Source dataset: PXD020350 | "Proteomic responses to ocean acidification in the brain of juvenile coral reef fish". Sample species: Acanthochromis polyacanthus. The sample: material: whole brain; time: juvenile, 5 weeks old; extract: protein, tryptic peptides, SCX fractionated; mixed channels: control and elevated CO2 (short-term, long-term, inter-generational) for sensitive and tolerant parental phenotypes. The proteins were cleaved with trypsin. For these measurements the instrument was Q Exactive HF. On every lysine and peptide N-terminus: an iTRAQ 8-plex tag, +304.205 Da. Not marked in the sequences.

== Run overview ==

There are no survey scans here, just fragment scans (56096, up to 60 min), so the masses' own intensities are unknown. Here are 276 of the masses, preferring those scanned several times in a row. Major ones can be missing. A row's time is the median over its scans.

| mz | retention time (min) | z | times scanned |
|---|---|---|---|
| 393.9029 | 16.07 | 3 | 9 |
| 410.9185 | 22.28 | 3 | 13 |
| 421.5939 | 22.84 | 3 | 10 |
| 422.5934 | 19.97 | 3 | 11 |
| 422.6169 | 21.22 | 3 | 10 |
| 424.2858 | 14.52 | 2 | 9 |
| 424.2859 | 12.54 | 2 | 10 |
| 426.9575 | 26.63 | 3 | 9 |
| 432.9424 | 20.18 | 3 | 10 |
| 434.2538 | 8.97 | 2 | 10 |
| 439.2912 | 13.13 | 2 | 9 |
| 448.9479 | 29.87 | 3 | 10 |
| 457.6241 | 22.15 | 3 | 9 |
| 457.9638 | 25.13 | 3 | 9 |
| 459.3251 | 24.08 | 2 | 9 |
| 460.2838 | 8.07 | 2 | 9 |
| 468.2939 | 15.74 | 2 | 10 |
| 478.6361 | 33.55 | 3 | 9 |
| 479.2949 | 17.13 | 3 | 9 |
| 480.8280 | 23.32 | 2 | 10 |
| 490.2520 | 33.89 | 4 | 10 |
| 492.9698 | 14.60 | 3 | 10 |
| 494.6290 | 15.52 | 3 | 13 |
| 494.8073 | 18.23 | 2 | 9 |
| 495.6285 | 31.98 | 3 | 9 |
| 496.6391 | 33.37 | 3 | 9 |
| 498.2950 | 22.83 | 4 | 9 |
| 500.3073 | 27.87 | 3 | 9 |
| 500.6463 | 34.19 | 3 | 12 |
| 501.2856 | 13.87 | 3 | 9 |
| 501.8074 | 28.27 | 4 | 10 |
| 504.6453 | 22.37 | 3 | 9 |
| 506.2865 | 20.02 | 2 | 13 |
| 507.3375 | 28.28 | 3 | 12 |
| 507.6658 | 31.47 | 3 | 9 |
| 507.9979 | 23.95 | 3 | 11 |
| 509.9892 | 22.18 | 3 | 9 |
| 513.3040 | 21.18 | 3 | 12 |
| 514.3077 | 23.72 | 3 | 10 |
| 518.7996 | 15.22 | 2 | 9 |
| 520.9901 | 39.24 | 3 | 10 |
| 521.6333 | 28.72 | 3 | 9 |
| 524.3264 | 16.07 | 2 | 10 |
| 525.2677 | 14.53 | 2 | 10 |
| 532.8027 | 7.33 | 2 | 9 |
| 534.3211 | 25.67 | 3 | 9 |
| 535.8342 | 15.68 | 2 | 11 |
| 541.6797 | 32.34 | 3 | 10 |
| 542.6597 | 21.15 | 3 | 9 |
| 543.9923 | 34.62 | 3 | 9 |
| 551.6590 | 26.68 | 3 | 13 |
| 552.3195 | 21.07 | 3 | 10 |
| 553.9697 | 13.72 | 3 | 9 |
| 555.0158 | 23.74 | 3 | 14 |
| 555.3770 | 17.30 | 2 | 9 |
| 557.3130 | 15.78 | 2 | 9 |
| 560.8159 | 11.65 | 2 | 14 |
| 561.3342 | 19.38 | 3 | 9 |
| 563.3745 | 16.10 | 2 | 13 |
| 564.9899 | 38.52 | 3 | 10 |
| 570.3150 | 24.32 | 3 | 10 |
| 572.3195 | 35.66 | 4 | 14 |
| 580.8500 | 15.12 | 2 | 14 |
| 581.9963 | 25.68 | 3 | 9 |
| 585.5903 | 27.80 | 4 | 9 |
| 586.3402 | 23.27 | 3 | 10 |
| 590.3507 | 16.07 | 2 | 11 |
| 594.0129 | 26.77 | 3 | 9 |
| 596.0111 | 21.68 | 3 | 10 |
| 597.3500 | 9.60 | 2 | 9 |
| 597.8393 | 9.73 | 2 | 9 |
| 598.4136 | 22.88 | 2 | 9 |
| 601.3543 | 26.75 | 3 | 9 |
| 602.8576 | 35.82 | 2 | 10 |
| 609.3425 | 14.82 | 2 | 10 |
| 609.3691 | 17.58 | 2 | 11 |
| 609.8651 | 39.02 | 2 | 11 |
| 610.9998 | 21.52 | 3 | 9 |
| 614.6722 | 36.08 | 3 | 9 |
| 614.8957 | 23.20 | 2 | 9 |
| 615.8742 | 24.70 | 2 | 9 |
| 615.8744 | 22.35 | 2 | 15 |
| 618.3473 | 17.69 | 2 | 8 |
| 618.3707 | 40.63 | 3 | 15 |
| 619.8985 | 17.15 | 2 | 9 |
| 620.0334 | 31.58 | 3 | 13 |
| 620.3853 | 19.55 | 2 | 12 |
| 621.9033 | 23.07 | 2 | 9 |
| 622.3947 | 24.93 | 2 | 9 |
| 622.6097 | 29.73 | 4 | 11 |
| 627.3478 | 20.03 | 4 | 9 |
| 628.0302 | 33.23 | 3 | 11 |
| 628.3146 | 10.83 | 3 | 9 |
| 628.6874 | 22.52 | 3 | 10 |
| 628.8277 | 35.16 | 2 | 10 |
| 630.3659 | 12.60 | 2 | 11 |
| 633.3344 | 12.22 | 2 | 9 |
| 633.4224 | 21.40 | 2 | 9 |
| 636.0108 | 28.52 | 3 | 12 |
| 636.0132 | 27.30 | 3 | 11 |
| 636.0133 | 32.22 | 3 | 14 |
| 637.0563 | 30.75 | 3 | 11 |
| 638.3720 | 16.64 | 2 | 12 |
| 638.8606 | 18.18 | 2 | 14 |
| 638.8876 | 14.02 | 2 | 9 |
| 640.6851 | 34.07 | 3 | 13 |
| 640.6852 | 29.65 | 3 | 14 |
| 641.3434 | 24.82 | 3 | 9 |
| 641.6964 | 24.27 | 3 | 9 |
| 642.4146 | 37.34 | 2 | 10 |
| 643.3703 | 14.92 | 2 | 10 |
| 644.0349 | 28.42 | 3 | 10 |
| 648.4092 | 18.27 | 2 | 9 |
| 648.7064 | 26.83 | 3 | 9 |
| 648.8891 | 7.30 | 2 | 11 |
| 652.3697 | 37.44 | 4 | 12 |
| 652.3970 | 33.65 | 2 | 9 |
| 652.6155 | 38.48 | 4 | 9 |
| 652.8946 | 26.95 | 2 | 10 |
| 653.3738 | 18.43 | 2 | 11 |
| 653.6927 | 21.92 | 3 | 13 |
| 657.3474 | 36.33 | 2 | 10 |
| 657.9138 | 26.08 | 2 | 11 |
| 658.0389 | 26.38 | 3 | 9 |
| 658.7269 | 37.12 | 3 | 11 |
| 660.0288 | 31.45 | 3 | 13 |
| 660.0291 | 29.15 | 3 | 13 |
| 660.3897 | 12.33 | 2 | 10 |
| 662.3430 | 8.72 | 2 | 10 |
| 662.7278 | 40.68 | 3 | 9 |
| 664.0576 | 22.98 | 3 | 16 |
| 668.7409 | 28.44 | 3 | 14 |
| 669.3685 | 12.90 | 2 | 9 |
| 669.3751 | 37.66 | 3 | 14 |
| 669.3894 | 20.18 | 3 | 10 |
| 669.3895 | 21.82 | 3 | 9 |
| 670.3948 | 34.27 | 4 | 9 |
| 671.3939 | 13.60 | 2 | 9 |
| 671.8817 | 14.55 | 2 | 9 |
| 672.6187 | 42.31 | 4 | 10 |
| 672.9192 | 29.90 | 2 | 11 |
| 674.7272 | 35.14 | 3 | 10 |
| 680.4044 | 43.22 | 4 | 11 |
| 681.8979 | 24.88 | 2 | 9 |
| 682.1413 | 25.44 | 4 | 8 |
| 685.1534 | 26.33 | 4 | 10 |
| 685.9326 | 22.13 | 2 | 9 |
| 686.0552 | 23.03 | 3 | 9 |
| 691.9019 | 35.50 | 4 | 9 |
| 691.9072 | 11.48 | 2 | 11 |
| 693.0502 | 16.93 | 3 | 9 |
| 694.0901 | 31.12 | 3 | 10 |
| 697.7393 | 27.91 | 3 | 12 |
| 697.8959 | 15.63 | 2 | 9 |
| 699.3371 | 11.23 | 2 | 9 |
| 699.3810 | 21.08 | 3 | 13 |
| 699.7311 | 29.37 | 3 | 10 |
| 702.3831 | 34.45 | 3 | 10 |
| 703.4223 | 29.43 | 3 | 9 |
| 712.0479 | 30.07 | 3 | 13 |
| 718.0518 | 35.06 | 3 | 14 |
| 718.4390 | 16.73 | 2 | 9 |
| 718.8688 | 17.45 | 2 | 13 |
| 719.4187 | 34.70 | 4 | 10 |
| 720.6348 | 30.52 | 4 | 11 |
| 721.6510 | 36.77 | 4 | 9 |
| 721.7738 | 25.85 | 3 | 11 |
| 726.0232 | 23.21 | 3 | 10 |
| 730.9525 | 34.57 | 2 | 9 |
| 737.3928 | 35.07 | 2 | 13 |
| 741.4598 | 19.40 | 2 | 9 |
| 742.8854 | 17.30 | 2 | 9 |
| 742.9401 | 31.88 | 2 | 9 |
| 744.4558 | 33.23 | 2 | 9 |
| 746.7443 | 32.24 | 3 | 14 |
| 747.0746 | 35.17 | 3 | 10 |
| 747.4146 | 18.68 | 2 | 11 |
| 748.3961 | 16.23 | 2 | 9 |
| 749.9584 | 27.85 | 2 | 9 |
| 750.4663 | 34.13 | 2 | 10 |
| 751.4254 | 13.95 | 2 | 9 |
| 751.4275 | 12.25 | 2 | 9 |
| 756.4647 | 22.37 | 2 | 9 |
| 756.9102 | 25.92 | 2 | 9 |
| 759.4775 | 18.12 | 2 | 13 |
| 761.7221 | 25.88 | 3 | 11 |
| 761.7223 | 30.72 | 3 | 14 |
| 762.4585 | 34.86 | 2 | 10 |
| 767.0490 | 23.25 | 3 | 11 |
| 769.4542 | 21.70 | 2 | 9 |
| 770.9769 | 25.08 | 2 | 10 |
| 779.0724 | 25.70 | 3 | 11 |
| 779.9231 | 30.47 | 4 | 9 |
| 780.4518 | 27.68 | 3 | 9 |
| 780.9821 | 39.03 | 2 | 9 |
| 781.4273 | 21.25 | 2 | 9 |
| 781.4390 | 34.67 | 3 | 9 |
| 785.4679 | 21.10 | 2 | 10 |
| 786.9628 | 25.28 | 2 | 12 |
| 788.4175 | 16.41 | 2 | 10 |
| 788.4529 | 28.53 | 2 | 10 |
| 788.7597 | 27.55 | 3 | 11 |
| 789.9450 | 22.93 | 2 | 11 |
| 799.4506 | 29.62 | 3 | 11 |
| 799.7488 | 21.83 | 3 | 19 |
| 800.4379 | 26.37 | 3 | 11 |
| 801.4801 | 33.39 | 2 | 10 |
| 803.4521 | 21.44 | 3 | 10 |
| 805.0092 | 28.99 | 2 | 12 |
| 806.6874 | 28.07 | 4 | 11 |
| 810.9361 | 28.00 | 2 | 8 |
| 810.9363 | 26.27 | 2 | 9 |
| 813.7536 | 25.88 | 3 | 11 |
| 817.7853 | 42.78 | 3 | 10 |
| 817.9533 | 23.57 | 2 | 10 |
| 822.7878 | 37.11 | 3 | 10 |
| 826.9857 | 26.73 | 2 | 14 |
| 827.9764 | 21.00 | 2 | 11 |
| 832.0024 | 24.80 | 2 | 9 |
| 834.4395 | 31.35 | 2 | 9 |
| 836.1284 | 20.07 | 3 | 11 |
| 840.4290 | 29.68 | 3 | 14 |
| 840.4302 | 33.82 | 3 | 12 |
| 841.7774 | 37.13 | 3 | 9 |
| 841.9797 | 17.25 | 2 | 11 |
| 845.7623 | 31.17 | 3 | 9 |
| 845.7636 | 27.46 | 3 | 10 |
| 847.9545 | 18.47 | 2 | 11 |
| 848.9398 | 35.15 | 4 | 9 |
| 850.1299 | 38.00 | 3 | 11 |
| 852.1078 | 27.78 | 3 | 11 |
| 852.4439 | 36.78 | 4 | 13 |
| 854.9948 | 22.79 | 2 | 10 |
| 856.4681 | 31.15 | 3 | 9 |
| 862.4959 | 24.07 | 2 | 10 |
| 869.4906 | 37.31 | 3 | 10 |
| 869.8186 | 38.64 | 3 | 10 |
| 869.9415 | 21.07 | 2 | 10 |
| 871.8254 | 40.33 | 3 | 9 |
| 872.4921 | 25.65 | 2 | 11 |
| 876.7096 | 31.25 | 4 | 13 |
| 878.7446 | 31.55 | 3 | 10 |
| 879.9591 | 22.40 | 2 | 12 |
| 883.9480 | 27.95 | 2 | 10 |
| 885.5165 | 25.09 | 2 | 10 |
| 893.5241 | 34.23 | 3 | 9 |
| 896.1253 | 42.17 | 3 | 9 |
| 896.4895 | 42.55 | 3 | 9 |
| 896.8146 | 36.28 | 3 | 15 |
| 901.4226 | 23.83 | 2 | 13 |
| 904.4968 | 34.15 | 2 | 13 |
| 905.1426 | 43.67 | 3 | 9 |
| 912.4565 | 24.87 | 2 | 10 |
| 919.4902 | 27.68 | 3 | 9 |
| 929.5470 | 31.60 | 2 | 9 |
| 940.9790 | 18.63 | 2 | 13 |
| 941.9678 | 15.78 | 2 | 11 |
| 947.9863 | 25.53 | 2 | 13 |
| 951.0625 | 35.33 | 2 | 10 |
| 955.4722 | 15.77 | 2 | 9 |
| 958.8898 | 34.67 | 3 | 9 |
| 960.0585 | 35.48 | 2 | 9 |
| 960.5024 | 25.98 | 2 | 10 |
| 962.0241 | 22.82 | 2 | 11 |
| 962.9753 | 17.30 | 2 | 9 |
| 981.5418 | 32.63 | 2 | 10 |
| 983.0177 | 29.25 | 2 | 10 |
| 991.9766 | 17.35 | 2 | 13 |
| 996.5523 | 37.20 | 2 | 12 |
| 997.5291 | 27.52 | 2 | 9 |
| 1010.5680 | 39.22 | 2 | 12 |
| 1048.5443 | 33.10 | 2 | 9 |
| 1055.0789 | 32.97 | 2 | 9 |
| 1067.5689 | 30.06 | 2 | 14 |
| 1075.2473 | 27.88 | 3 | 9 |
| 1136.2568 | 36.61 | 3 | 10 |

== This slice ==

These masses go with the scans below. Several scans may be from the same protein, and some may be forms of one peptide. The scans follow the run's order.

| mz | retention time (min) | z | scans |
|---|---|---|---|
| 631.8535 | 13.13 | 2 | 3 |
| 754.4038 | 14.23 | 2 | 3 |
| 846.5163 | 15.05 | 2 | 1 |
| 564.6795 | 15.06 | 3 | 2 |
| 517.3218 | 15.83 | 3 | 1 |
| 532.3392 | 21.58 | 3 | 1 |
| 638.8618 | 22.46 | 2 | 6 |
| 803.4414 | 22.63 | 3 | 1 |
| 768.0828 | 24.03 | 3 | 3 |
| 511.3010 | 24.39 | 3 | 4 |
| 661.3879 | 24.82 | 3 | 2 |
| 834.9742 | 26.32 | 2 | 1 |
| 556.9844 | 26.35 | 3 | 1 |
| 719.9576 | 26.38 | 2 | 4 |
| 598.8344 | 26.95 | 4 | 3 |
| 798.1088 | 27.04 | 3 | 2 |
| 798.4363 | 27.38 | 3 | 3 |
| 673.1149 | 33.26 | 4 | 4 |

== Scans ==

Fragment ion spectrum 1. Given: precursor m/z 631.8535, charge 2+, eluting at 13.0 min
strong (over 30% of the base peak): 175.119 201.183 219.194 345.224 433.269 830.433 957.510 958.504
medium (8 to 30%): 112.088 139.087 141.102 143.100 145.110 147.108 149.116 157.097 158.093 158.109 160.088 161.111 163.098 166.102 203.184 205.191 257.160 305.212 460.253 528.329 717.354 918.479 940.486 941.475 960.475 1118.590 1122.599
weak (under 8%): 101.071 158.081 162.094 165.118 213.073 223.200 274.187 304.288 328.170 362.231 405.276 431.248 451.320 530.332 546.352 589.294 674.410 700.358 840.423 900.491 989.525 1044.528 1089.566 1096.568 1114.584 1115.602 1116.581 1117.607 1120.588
Peak assignments:
175.12 → y1 +R
274.19 → y2 +V
345.22 → y3 +A
460.25 → y4 +D
589.29 → y5 +E
717.35 → y6 +Q
830.43 → y7 +L
433.27 → b1 +Q
546.35 → b2 +L
674.41 → b3 +Q
918.48 → b5 +ED
989.53 → b6 +A
158.09 → y1-17
257.16 → y2-17
405.28 → a1
101.07 → imm(Q)
112.09 → imm(R-17)
305.21 → intact tag
Sequence: QLQEDAVR
Confidence in the match: 99%

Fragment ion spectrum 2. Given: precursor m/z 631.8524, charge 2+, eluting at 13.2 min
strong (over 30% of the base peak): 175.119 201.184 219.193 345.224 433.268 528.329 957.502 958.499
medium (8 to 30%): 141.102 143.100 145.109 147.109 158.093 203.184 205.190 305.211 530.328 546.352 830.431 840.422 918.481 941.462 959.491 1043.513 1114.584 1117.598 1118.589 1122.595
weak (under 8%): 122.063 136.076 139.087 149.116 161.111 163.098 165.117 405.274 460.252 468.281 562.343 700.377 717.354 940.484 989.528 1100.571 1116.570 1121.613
The same precursor as scan 1 and at about the same time. Shared peaks include scan 1's b2, b5, b6, y1, y3, y4, y6 and y7.
Peak assignments:
175.12 → y1 +R
345.22 → y3 +AV
460.25 → y4 +D
717.35 → y6 +QE
830.43 → y7 +L
433.27 → b1 +Q
546.35 → b2 +L
918.48 → b5 +QED
989.53 → b6 +A
158.09 → y1-17
405.27 → a1
305.21 → intact tag
Sequence: QLQEDAVR
Confidence in the match: 99%

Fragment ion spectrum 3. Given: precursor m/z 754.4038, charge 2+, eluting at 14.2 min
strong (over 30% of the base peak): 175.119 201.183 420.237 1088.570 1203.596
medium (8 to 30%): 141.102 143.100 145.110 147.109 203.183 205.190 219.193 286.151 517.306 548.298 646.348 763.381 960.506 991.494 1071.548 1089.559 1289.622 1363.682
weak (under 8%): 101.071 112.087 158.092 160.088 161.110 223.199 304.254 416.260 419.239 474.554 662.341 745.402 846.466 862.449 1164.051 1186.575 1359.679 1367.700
Peak assignments:
175.12 → y1 +R
416.26 → y3 +LQ
517.31 → y4 +T
646.35 → y5 +E
846.47 → y7 +TV
960.51 → y8 +N
1088.57 → y9 +Q
420.24 → b1 +D
548.30 → b2 +Q
662.34 → b3 +N
763.38 → b4 +T
862.45 → b5 +V
991.49 → b6 +E
158.09 → y1-17
286.15 → y2-17
1071.55 → y9-17
745.40 → precursor-18^2
101.07 → imm(Q)
112.09 → imm(R-17)
Sequence: DQNTVETLQR
Confidence in the match: 99%

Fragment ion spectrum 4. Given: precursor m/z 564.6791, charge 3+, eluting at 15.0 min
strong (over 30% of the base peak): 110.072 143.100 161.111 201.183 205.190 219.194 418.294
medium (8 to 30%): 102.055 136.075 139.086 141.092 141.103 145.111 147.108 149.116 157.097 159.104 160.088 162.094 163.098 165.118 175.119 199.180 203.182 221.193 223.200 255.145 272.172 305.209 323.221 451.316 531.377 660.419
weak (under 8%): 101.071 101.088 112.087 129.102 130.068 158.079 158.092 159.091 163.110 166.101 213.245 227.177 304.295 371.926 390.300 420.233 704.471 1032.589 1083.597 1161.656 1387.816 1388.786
Peak assignments:
175.12 → y1 +R
272.17 → y2 +P
704.47 → y3 +K
1161.66 → y7
418.29 → b1 +L
531.38 → b2 +I
660.42 → b3 +E
158.09 → y1-17
255.15 → y2-17
390.30 → a1
101.07 → imm(Q)
102.06 → imm(E)
112.09 → imm(R-17)
Sequence: LIEAQEKPR
Confidence in the match: 99%

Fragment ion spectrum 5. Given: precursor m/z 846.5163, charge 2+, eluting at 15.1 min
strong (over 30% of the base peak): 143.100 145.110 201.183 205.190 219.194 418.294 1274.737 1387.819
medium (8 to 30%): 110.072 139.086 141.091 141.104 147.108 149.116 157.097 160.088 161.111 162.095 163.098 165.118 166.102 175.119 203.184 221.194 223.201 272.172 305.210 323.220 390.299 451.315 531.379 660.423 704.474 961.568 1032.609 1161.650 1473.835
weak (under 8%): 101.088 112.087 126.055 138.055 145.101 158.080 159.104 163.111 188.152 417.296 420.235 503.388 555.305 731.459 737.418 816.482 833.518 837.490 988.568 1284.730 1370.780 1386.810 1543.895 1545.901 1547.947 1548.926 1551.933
Same neutral mass as scan 4, in a different charge state and at about the same time. The peaks in common include scan 4's b1, b2, b3, y1, y2, y3 and y7.
Peak assignments:
175.12 → y1 +R
272.17 → y2 +P
704.47 → y3 +K
833.52 → y4 +E
961.57 → y5 +Q
1032.61 → y6 +A
1161.65 → y7 +E
1274.74 → y8 +I
418.29 → b1 +L
531.38 → b2 +I
660.42 → b3 +E
731.46 → b4 +A
988.57 → b6 +QE
816.48 → y4-17
390.30 → a1
503.39 → a2
112.09 → imm(R-17)
305.21 → intact tag
Sequence: LIEAQEKPR
Confidence in the match: 99%

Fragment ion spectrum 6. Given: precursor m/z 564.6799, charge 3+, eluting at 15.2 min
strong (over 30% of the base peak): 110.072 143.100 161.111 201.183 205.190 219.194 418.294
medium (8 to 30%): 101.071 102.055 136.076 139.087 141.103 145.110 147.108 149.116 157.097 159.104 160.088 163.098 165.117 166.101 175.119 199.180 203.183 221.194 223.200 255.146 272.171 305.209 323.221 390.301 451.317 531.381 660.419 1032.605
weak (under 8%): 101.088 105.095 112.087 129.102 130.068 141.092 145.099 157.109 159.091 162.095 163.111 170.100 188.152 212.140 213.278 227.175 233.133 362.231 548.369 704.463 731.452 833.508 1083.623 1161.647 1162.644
The same neutral mass as scan 5, at another charge and at about the same time. Shared peaks include that scan's b3, b4, y1, y2, y3, y4, y6 and y7.
Peak assignments:
175.12 → y1 +R
272.17 → y2 +P
704.46 → y3 +K
833.51 → y4 +E
1032.61 → y6 +AQ
1161.65 → y7 +E
418.29 → b1 +L
531.38 → b2 +I
660.42 → b3 +E
731.45 → b4 +A
157.11 → y1-18
255.15 → y2-17
390.30 → a1
101.07 → imm(Q)
102.06 → imm(E)
112.09 → imm(R-17)
305.21 → intact tag
1162.64 → y7 isotope
Sequence: LIEAQEKPR
Confidence in the match: 99%

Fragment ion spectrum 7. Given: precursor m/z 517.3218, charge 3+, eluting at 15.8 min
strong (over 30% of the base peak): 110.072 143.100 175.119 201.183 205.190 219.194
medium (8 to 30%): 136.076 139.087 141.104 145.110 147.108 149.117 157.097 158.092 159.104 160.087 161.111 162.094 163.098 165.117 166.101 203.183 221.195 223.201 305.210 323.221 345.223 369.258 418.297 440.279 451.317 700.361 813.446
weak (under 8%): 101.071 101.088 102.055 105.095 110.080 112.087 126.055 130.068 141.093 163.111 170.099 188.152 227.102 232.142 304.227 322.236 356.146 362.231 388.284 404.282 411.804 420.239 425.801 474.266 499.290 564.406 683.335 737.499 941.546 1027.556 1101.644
Peak assignments:
175.12 → y1 +R
232.14 → y2 +G
345.22 → y3 +L
474.27 → y4 +E
700.36 → y6 +PE
813.45 → y7 +L
369.26 → b1^2 +K
425.80 → b2^2 +L
158.09 → y1-17
683.34 → y6-17
102.06 → imm(E)
112.09 → imm(R-17)
305.21 → intact tag
Sequence: KLPEELGR
Confidence in the match: 90%

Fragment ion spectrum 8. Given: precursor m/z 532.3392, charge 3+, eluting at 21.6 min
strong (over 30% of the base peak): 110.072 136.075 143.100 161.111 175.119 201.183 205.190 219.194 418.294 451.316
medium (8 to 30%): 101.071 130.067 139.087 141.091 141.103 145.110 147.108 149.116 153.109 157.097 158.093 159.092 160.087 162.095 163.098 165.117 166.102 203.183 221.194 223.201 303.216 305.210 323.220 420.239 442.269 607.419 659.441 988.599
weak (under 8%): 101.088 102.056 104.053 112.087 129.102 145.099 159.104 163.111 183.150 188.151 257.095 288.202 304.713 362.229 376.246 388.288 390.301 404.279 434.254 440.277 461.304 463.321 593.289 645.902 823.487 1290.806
Peak assignments:
175.12 → y1 +R
607.42 → y2 +K
823.49 → y4 +TD
418.29 → b1 +L
659.44 → b3 +LQ
988.60 → b6 +LTD
158.09 → y1-17
390.30 → a1
101.07 → imm(Q)
112.09 → imm(R-17)
305.21 → intact tag
Sequence: LLQLTDKR
Confidence in the match: 90%

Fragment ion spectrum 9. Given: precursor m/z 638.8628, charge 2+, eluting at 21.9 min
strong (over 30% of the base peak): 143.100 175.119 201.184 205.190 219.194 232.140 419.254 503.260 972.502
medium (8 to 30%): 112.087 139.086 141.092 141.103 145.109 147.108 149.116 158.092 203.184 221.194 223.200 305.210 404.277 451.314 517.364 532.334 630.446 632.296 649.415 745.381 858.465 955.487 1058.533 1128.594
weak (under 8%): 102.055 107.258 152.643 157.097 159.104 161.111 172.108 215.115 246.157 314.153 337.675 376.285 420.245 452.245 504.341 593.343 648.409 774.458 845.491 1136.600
Peak assignments:
175.12 → y1 +R
232.14 → y2 +G
503.26 → y5 +AAE
632.30 → y6 +E
745.38 → y7 +L
858.47 → y8 +L
419.25 → b1 +N
532.33 → b2 +L
774.46 → b4 +LE
845.49 → b5 +A
158.09 → y1-17
215.12 → y2-17
504.34 → a2
102.06 → imm(E)
112.09 → imm(R-17)
305.21 → intact tag
Sequence: NLLEAAEGR
Confidence in the match: 99%

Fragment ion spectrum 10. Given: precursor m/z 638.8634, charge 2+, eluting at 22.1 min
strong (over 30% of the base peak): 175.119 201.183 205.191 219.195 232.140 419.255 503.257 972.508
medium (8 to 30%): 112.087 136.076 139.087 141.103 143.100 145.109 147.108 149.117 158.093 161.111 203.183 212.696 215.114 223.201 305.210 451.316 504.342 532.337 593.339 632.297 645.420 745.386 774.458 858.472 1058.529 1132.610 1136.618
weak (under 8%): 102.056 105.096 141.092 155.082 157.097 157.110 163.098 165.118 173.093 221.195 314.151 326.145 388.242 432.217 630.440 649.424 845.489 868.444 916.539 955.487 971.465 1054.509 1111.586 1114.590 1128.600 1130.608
The same precursor as scan 9 and at about the same time. Shared peaks include scan 9's b4, b5, y1, y2, y5, y6, y7 and y8.
Peak assignments:
175.12 → y1 +R
232.14 → y2 +G
432.22 → y4 +AE
503.26 → y5 +A
632.30 → y6 +E
745.39 → y7 +L
858.47 → y8 +L
419.26 → b1 +N
532.34 → b2 +L
645.42 → b3 +L
774.46 → b4 +E
845.49 → b5 +A
916.54 → b6 +A
158.09 → y1-17
215.11 → y2-17
504.34 → a2
102.06 → imm(E)
112.09 → imm(R-17)
305.21 → intact tag
Sequence: NLLEAAEGR
Confidence in the match: 99%

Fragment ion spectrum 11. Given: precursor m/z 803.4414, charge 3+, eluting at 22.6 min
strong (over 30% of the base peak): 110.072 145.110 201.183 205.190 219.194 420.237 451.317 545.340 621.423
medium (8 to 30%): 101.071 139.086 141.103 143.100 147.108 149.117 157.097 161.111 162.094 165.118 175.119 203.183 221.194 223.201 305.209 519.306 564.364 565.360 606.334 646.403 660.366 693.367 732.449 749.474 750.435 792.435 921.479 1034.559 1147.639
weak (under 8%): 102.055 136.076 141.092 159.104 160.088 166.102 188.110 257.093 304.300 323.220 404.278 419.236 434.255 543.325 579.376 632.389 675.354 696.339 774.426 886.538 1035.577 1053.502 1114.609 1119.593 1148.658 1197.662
Peak assignments:
451.32 → y1 +K
621.42 → y3 +GI
749.47 → y4 +Q
886.54 → y5 +H
1114.61 → y7 +NN
420.24 → b1 +D
519.31 → b2 +V
606.33 → b3 +S
693.37 → b4 +S
792.44 → b5 +V
921.48 → b6 +E
1034.56 → b7 +L
1147.64 → b8 +L
732.45 → y4-17
1197.66 → y8-64
675.35 → b4-18
774.43 → b5-18
101.07 → imm(Q)
102.06 → imm(E)
110.07 → imm(H)
305.21 → intact tag
Sequence: DVSSVELLM(ox)NNHQGIK
Confidence in the match: 99%

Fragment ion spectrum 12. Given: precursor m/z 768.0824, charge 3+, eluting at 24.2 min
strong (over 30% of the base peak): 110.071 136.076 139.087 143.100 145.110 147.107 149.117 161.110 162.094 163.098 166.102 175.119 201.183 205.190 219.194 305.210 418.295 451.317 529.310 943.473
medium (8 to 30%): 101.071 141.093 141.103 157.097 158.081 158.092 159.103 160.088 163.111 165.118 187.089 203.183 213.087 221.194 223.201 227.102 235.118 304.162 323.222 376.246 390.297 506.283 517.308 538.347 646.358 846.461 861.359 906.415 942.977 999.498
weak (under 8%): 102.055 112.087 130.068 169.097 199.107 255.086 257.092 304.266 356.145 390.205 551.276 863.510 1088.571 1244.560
Relative to scan 3, the neutral mass is about 794.43 Da heavier. Shared peaks include that scan's y1, y4, y5, y7 and y9.
Peak assignments:
175.12 → y1 +R
517.31 → y4 +TLQ
646.36 → y5 +E
846.46 → y7 +TV
1088.57 → y9 +QN
942.98 → y16^2
418.30 → b1 +L
158.09 → y1-17
943.47 → y8-17
390.30 → a1
101.07 → imm(Q)
102.06 → imm(E)
112.09 → imm(R-17)
305.21 → intact tag
Sequence: LPEELGRDQNTVETLQR
Confidence in the match: 90%

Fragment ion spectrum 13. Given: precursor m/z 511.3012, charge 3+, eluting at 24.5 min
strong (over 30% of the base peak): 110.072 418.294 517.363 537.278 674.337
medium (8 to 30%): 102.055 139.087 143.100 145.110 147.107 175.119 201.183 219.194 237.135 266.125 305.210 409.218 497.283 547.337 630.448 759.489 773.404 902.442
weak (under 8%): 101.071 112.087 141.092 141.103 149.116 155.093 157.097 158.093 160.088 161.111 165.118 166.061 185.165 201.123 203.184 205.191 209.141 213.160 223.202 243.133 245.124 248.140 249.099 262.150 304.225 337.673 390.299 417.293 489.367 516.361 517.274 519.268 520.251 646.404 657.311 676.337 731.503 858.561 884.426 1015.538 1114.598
Peak assignments:
175.12 → y1 +R
262.15 → y2 +S
409.22 → y3 +F
537.28 → y4 +Q
674.34 → y5 +H
337.67 → y5^2
773.40 → y6 +V
902.44 → y7 +E
1015.54 → y8 +L
1114.60 → y9 +V
418.29 → b1 +L
517.36 → b2 +V
630.45 → b3 +L
759.49 → b4 +E
858.56 → b5 +V
158.09 → y1-17
245.12 → y2-17
519.27 → y4-18
520.25 → y4-17
657.31 → y5-17
884.43 → y7-18
390.30 → a1
489.37 → a2
185.17 → VL-28 internal
209.14 → VH-28 internal
213.16 → VL internal
237.14 → VH internal
243.13 → LE internal
266.13 → HQ internal
101.07 → imm(Q)
102.06 → imm(E)
110.07 → imm(H)
112.09 → imm(R-17)
305.21 → intact tag
Sequence: LVLEVHQFSR
Confidence in the match: 99%

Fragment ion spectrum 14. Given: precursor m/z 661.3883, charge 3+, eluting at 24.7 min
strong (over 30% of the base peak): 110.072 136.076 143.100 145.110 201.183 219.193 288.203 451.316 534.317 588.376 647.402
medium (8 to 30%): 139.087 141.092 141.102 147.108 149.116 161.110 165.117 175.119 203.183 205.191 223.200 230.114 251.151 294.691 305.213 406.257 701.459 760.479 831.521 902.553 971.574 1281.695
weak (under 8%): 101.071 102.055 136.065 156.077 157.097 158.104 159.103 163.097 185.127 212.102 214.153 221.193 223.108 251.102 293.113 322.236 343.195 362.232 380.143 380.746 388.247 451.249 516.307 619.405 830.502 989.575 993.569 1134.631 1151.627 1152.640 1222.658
Peak assignments:
451.32 → y1 +K
588.38 → y2 +H
294.69 → y2^2
701.46 → y3 +L
830.50 → y4 +E
993.57 → y5 +Y
1151.63 → y7 +AS
1222.66 → y8 +A
406.26 → b1 +T
534.32 → b2 +Q
647.40 → b3 +I
760.48 → b4 +L
831.52 → b5 +A
902.55 → b6 +A
989.58 → b7 +S
1152.64 → b8 +Y
1281.70 → b9 +E
516.31 → b2-18
971.57 → b7-18
1134.63 → b8-18
619.41 → a3
185.13 → LA internal
212.10 → AAS-18 internal
223.11 → SY-28 internal
230.11 → AAS internal
251.10 → SY internal
251.15 → LH internal
293.11 → YE internal
343.20 → LAAS internal
380.14 → SYE internal
101.07 → imm(Q)
102.06 → imm(E)
110.07 → imm(H)
136.08 → imm(Y)
305.21 → intact tag
Sequence: TQILAASYELHK
Confidence in the match: 99%

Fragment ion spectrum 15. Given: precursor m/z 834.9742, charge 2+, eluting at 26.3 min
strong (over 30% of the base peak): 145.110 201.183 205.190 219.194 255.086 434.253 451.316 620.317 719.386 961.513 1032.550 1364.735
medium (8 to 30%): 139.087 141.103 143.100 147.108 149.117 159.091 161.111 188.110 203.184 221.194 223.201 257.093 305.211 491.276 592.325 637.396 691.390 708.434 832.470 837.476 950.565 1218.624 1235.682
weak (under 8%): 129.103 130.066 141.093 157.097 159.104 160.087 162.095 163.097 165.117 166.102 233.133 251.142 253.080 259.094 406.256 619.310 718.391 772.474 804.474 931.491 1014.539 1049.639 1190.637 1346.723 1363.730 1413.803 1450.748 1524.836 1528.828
Peak assignments:
451.32 → y1 +K
637.40 → y2 +W
708.43 → y3 +A
837.48 → y4 +E
950.57 → y5 +L
1235.68 → y8 +GEV
434.25 → b1 +E
491.28 → b2 +G
620.32 → b3 +E
719.39 → b4 +V
832.47 → b5 +L
961.51 → b6 +E
1032.55 → b7 +A
1218.62 → b8 +W
1014.54 → b7-18
406.26 → a1
592.33 → a3
691.39 → a4
804.47 → a5
1190.64 → a8
159.09 → imm(W)
305.21 → intact tag
Sequence: EGEVLEAWK
Confidence in the match: 99%

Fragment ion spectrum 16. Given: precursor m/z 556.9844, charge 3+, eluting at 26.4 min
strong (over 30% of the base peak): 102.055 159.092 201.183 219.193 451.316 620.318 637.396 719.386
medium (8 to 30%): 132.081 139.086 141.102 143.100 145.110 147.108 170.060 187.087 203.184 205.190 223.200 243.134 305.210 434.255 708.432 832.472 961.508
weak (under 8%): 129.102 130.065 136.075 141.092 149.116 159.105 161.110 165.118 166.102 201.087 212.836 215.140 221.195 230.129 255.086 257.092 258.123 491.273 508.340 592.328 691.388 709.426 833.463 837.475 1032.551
The same neutral mass as scan 15, at another charge and at about the same time. The peaks in common include that scan's b4, b5, b6, b7, y1, y2, y3 and y4.
Peak assignments:
451.32 → y1 +K
637.40 → y2 +W
708.43 → y3 +A
837.48 → y4 +E
434.26 → b1 +E
491.27 → b2 +G
620.32 → b3 +E
719.39 → b4 +V
832.47 → b5 +L
961.51 → b6 +E
1032.55 → b7 +A
592.33 → a3
691.39 → a4
201.09 → EA internal
215.14 → LE-28 internal
230.13 → AW-28 internal
243.13 → LE internal
258.12 → AW internal
102.06 → imm(E)
159.09 → imm(W)
305.21 → intact tag
Sequence: EGEVLEAWK
Confidence in the match: 99%

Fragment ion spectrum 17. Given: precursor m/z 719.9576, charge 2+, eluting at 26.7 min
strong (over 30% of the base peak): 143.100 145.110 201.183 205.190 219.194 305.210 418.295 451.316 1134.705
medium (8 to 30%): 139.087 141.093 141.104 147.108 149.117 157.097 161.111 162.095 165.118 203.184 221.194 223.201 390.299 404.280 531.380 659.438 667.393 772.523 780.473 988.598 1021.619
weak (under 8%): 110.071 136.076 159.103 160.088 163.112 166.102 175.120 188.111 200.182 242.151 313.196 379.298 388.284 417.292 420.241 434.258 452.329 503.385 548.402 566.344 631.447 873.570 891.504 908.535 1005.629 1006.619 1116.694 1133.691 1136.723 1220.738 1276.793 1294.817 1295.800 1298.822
Compared with scan 8, the neutral mass is about 156.10 Da lighter. Shared peaks include scan 8's b1, b3 and b6. Shifted by that mass: scan 8's y2 to 451.32 (y1 here), y4 to 667.39 (y3 here).
Peak assignments:
451.32 → y1 +K
566.34 → y2 +D
667.39 → y3 +T
780.47 → y4 +L
908.54 → y5 +Q
1021.62 → y6 +L
418.30 → b1 +L
531.38 → b2 +L
659.44 → b3 +Q
772.52 → b4 +L
873.57 → b5 +T
988.60 → b6 +D
891.50 → y5-17
390.30 → a1
503.39 → a2
631.45 → a3
305.21 → intact tag
Sequence: LLQLTDK
Confidence in the match: 99%

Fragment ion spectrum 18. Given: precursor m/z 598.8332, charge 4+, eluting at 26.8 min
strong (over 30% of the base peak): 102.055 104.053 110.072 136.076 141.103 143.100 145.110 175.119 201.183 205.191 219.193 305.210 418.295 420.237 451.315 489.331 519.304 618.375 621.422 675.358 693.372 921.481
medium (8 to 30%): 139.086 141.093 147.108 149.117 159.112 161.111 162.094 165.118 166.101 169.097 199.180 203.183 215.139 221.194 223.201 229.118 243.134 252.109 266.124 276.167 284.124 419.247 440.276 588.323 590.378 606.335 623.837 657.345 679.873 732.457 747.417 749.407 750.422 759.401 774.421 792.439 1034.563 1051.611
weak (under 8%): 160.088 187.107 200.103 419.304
Compared with scan 11, this peptide measures about 16.00 Da lighter. Recurring here: that scan's b2, b3, b4, b5, b6, b7, y1 and y3.
Peak assignments:
451.32 → y1 +K
621.42 → y3 +GI
679.87 → y9^2
420.24 → b1 +D
519.30 → b2 +V
606.34 → b3 +S
693.37 → b4 +S
792.44 → b5 +V
921.48 → b6 +E
1034.56 → b7 +L
732.46 → y4-17
588.32 → b3-18
675.36 → b4-18
774.42 → b5-18
102.06 → imm(E)
104.05 → imm(M)
110.07 → imm(H)
305.21 → intact tag
Sequence: DVSSVELLMNNHQGIK
Confidence in the match: 99%

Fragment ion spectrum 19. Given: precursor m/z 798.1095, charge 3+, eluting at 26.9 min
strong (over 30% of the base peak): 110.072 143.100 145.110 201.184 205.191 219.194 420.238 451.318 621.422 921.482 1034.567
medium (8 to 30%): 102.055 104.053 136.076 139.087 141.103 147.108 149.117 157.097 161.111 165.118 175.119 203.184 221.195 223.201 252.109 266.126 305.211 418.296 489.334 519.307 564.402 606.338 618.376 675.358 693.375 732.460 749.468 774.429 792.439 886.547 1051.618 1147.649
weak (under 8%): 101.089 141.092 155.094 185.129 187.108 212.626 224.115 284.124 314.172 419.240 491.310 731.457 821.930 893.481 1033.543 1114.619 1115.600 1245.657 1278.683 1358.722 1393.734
Same neutral mass as scan 18, at another charge and at about the same time. The peaks in common include that scan's b2, b3, b4, b5, b6, b7, y1 and y3.
Peak assignments:
451.32 → y1 +K
564.40 → y2 +I
621.42 → y3 +G
886.55 → y5 +HQ
1114.62 → y7 +NN
1245.66 → y8 +M
420.24 → b1 +D
519.31 → b2 +V
606.34 → b3 +S
693.38 → b4 +S
792.44 → b5 +V
921.48 → b6 +E
1034.57 → b7 +L
1147.65 → b8 +L
1278.68 → b9 +M
732.46 → y4-17
675.36 → b4-18
774.43 → b5-18
491.31 → a2
893.48 → a6
187.11 → VS internal
224.12 → NH-28 internal
252.11 → NH internal
266.13 → HQ internal
102.06 → imm(E)
104.05 → imm(M)
110.07 → imm(H)
305.21 → intact tag
Sequence: DVSSVELLMNNHQGIK
Confidence in the match: 99%

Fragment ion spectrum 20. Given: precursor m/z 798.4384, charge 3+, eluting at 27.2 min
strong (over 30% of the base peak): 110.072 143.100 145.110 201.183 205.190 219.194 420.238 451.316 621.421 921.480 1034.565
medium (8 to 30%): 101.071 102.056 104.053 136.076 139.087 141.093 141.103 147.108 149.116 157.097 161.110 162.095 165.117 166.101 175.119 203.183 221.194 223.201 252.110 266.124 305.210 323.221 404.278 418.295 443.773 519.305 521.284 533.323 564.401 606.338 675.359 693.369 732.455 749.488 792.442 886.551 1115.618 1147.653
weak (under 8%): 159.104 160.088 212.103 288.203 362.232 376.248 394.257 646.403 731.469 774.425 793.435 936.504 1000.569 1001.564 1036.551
Compared with scan 19, this peptide measures about 0.99 Da heavier. Recurring here: scan 19's b5, b6, b7, b8, y1, y2, y3 and y5. Moved by the same mass: that scan's y7 to 1115.62.
Peak assignments:
451.32 → y1 +K
564.40 → y2 +I
621.42 → y3 +G
749.49 → y4 +Q
886.55 → y5 +H
443.77 → y5^2
1001.56 → y6 +N(deam)
1115.62 → y7 +N
420.24 → b1 +D
519.31 → b2 +V
606.34 → b3 +S
693.37 → b4 +S
792.44 → b5 +V
921.48 → b6 +E
1034.57 → b7 +L
1147.65 → b8 +L
731.47 → y4-18
732.46 → y4-17
675.36 → b4-18
774.43 → b5-18
266.12 → HQ internal
101.07 → imm(Q)
102.06 → imm(E)
104.05 → imm(M)
110.07 → imm(H)
305.21 → intact tag
Sequence: DVSSVELLMNN(deam)HQGIK
Confidence in the match: 75%
Not ruled out: DVSSVELLMN(deam)NHQGIK 20%

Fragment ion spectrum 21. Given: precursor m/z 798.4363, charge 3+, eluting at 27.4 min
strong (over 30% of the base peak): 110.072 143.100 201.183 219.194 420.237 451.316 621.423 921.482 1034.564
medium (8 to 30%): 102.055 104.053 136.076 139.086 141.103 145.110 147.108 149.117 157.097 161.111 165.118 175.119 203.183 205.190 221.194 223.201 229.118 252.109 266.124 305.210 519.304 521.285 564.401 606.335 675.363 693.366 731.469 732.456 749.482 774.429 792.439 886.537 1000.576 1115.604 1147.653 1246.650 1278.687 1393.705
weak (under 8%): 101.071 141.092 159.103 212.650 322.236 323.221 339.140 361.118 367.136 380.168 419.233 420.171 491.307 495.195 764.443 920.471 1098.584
Against scan 19, this peptide measures about 0.98 Da heavier. Recurring here: scan 19's b6, b7, b8, b9, y1, y2, y3 and y5. Shifted by that mass: scan 19's y7 to 1115.60, y8 to 1246.65.
Peak assignments:
451.32 → y1 +K
564.40 → y2 +I
621.42 → y3 +G
749.48 → y4 +Q
886.54 → y5 +H
1000.58 → y6 +N
1115.60 → y7 +N(deam)
1246.65 → y8 +M
420.24 → b1 +D
519.30 → b2 +V
606.34 → b3 +S
693.37 → b4 +S
792.44 → b5 +V
921.48 → b6 +E
1034.56 → b7 +L
1147.65 → b8 +L
1278.69 → b9 +M
1393.71 → b10 +N(deam)
731.47 → y4-18
732.46 → y4-17
1098.58 → y7-17
675.36 → b4-18
774.43 → b5-18
491.31 → a2
764.44 → a5
229.12 → VE internal
252.11 → NH internal
266.12 → HQ internal
361.12 → MN(deam)N internal
367.14 → N(deam)NH internal
380.17 → NHQ internal
495.20 → N(deam)NHQ internal
101.07 → imm(Q)
102.06 → imm(E)
104.05 → imm(M)
110.07 → imm(H)
305.21 → intact tag
Sequence: DVSSVELLMN(deam)NHQGIK
Confidence in the match: 98%

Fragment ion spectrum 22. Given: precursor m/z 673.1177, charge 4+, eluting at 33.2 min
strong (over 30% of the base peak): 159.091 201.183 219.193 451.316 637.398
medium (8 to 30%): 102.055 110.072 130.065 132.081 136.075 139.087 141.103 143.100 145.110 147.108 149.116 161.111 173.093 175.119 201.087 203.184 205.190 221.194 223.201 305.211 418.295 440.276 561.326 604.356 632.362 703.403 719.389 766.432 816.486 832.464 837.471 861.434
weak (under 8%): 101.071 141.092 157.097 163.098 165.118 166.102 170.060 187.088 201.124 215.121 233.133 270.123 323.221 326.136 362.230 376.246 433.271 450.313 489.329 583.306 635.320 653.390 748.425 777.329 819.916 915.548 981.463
Peak assignments:
451.32 → y1 +K
637.40 → y2 +W
766.43 → y3 +E
837.47 → y4 +A
418.30 → b1 +L
489.33 → b2 +A
604.36 → b3 +D
719.39 → b4 +D
832.46 → b5 +L
819.92 → b14^2
748.43 → y3-18
861.43 → b15-18^2
102.06 → imm(E)
110.07 → imm(H)
159.09 → imm(W)
305.21 → intact tag
Sequence: LADDLINAGHGDAATIAEWK
Confidence in the match: 99%

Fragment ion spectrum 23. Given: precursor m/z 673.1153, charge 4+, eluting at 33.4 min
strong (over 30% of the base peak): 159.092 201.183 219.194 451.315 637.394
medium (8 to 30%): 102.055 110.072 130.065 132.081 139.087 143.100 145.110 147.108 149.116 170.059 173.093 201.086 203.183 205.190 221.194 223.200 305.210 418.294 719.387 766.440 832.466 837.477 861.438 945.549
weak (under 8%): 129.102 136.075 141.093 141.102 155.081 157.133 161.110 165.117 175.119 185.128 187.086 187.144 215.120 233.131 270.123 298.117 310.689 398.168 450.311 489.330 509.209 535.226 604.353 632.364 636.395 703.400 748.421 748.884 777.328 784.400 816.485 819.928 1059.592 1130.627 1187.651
Same precursor as scan 22 and at about the same time. The peaks in common include that scan's b3, b4, b5, b14^2, y1, y2, y3 and y4.
Peak assignments:
451.32 → y1 +K
637.39 → y2 +W
766.44 → y3 +E
837.48 → y4 +A
418.29 → b1 +L
489.33 → b2 +A
604.35 → b3 +D
719.39 → b4 +D
832.47 → b5 +L
945.55 → b6 +I
1059.59 → b7 +N
1130.63 → b8 +A
1187.65 → b9 +G
748.88 → b12^2 +HGD
784.40 → b13^2 +A
819.93 → b14^2 +A
310.69 → y2-17^2
748.42 → y3-18
861.44 → b15-18^2
155.08 → AT-18 internal
157.13 → IA-28 internal
173.09 → AT internal
185.13 → IA internal
201.09 → AE internal
102.06 → imm(E)
110.07 → imm(H)
159.09 → imm(W)
305.21 → intact tag
Sequence: LADDLINAGHGDAATIAEWK
Confidence in the match: 99%

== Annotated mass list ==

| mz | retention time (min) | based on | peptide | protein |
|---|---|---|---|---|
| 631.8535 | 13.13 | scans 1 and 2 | QLQEDAVR | Spectrin beta chain (A0A3Q1EEU2) |
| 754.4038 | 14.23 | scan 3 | DQNTVETLQR | Spectrin beta chain (A0A3Q1EEU2) |
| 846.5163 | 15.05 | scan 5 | LIEAQEKPR | Spectrin beta chain (A0A3Q1EEU2) |
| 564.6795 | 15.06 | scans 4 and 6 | LIEAQEKPR | Spectrin beta chain (A0A3Q1EEU2) |
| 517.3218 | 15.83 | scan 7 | KLPEELGR | Spectrin beta chain (A0A3Q1EEU2) |
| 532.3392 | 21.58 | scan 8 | LLQLTDKR | Spectrin beta chain (A0A3Q1EEU2) |
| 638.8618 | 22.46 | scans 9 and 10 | NLLEAAEGR | Spectrin beta chain (A0A3Q1EEU2) |
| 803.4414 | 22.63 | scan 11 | DVSSVELLM(ox)NNHQGIK | Spectrin beta chain (A0A3Q1EEU2) |
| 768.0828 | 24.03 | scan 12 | LPEELGRDQNTVETLQR | Spectrin beta chain (A0A3Q1EEU2) |
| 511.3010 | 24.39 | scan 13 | LVLEVHQFSR | Spectrin beta chain (A0A3Q1EEU2) |
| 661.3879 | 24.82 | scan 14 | TQILAASYELHK | Spectrin beta chain (A0A3Q1EEU2) |
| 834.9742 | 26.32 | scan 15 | EGEVLEAWK | Spectrin beta chain (A0A3Q1EEU2) |
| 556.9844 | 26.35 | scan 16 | EGEVLEAWK | Spectrin beta chain (A0A3Q1EEU2) |
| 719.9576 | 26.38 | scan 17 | LLQLTDK | Spectrin beta chain (A0A3Q1EEU2) |
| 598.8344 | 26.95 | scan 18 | DVSSVELLMNNHQGIK | Spectrin beta chain (A0A3Q1EEU2) |
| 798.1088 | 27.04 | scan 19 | DVSSVELLMNNHQGIK | Spectrin beta chain (A0A3Q1EEU2) |
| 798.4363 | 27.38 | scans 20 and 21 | DVSSVELLMN(deam)NHQGIK | Spectrin beta chain (A0A3Q1EEU2) |
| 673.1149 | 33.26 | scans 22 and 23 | LADDLINAGHGDAATIAEWK | Spectrin beta chain (A0A3Q1EEU2) |

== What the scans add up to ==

- Scans 1, 2, 3, 4, 5, 6, 7, 8, 9, 10, 11, 12, 13, 14, 15, 16, 17, 18, 19, 20, 21, 22 and 23: 13 peptides of Spectrin beta chain (A0A3Q1EEU2). These scans cover residues 1680-1699, 1717-1728, 1746-1763, 1781-1788, 1805-1822, 1852-1876, 1911-1918 and 1934-1943 of its 2034 residues.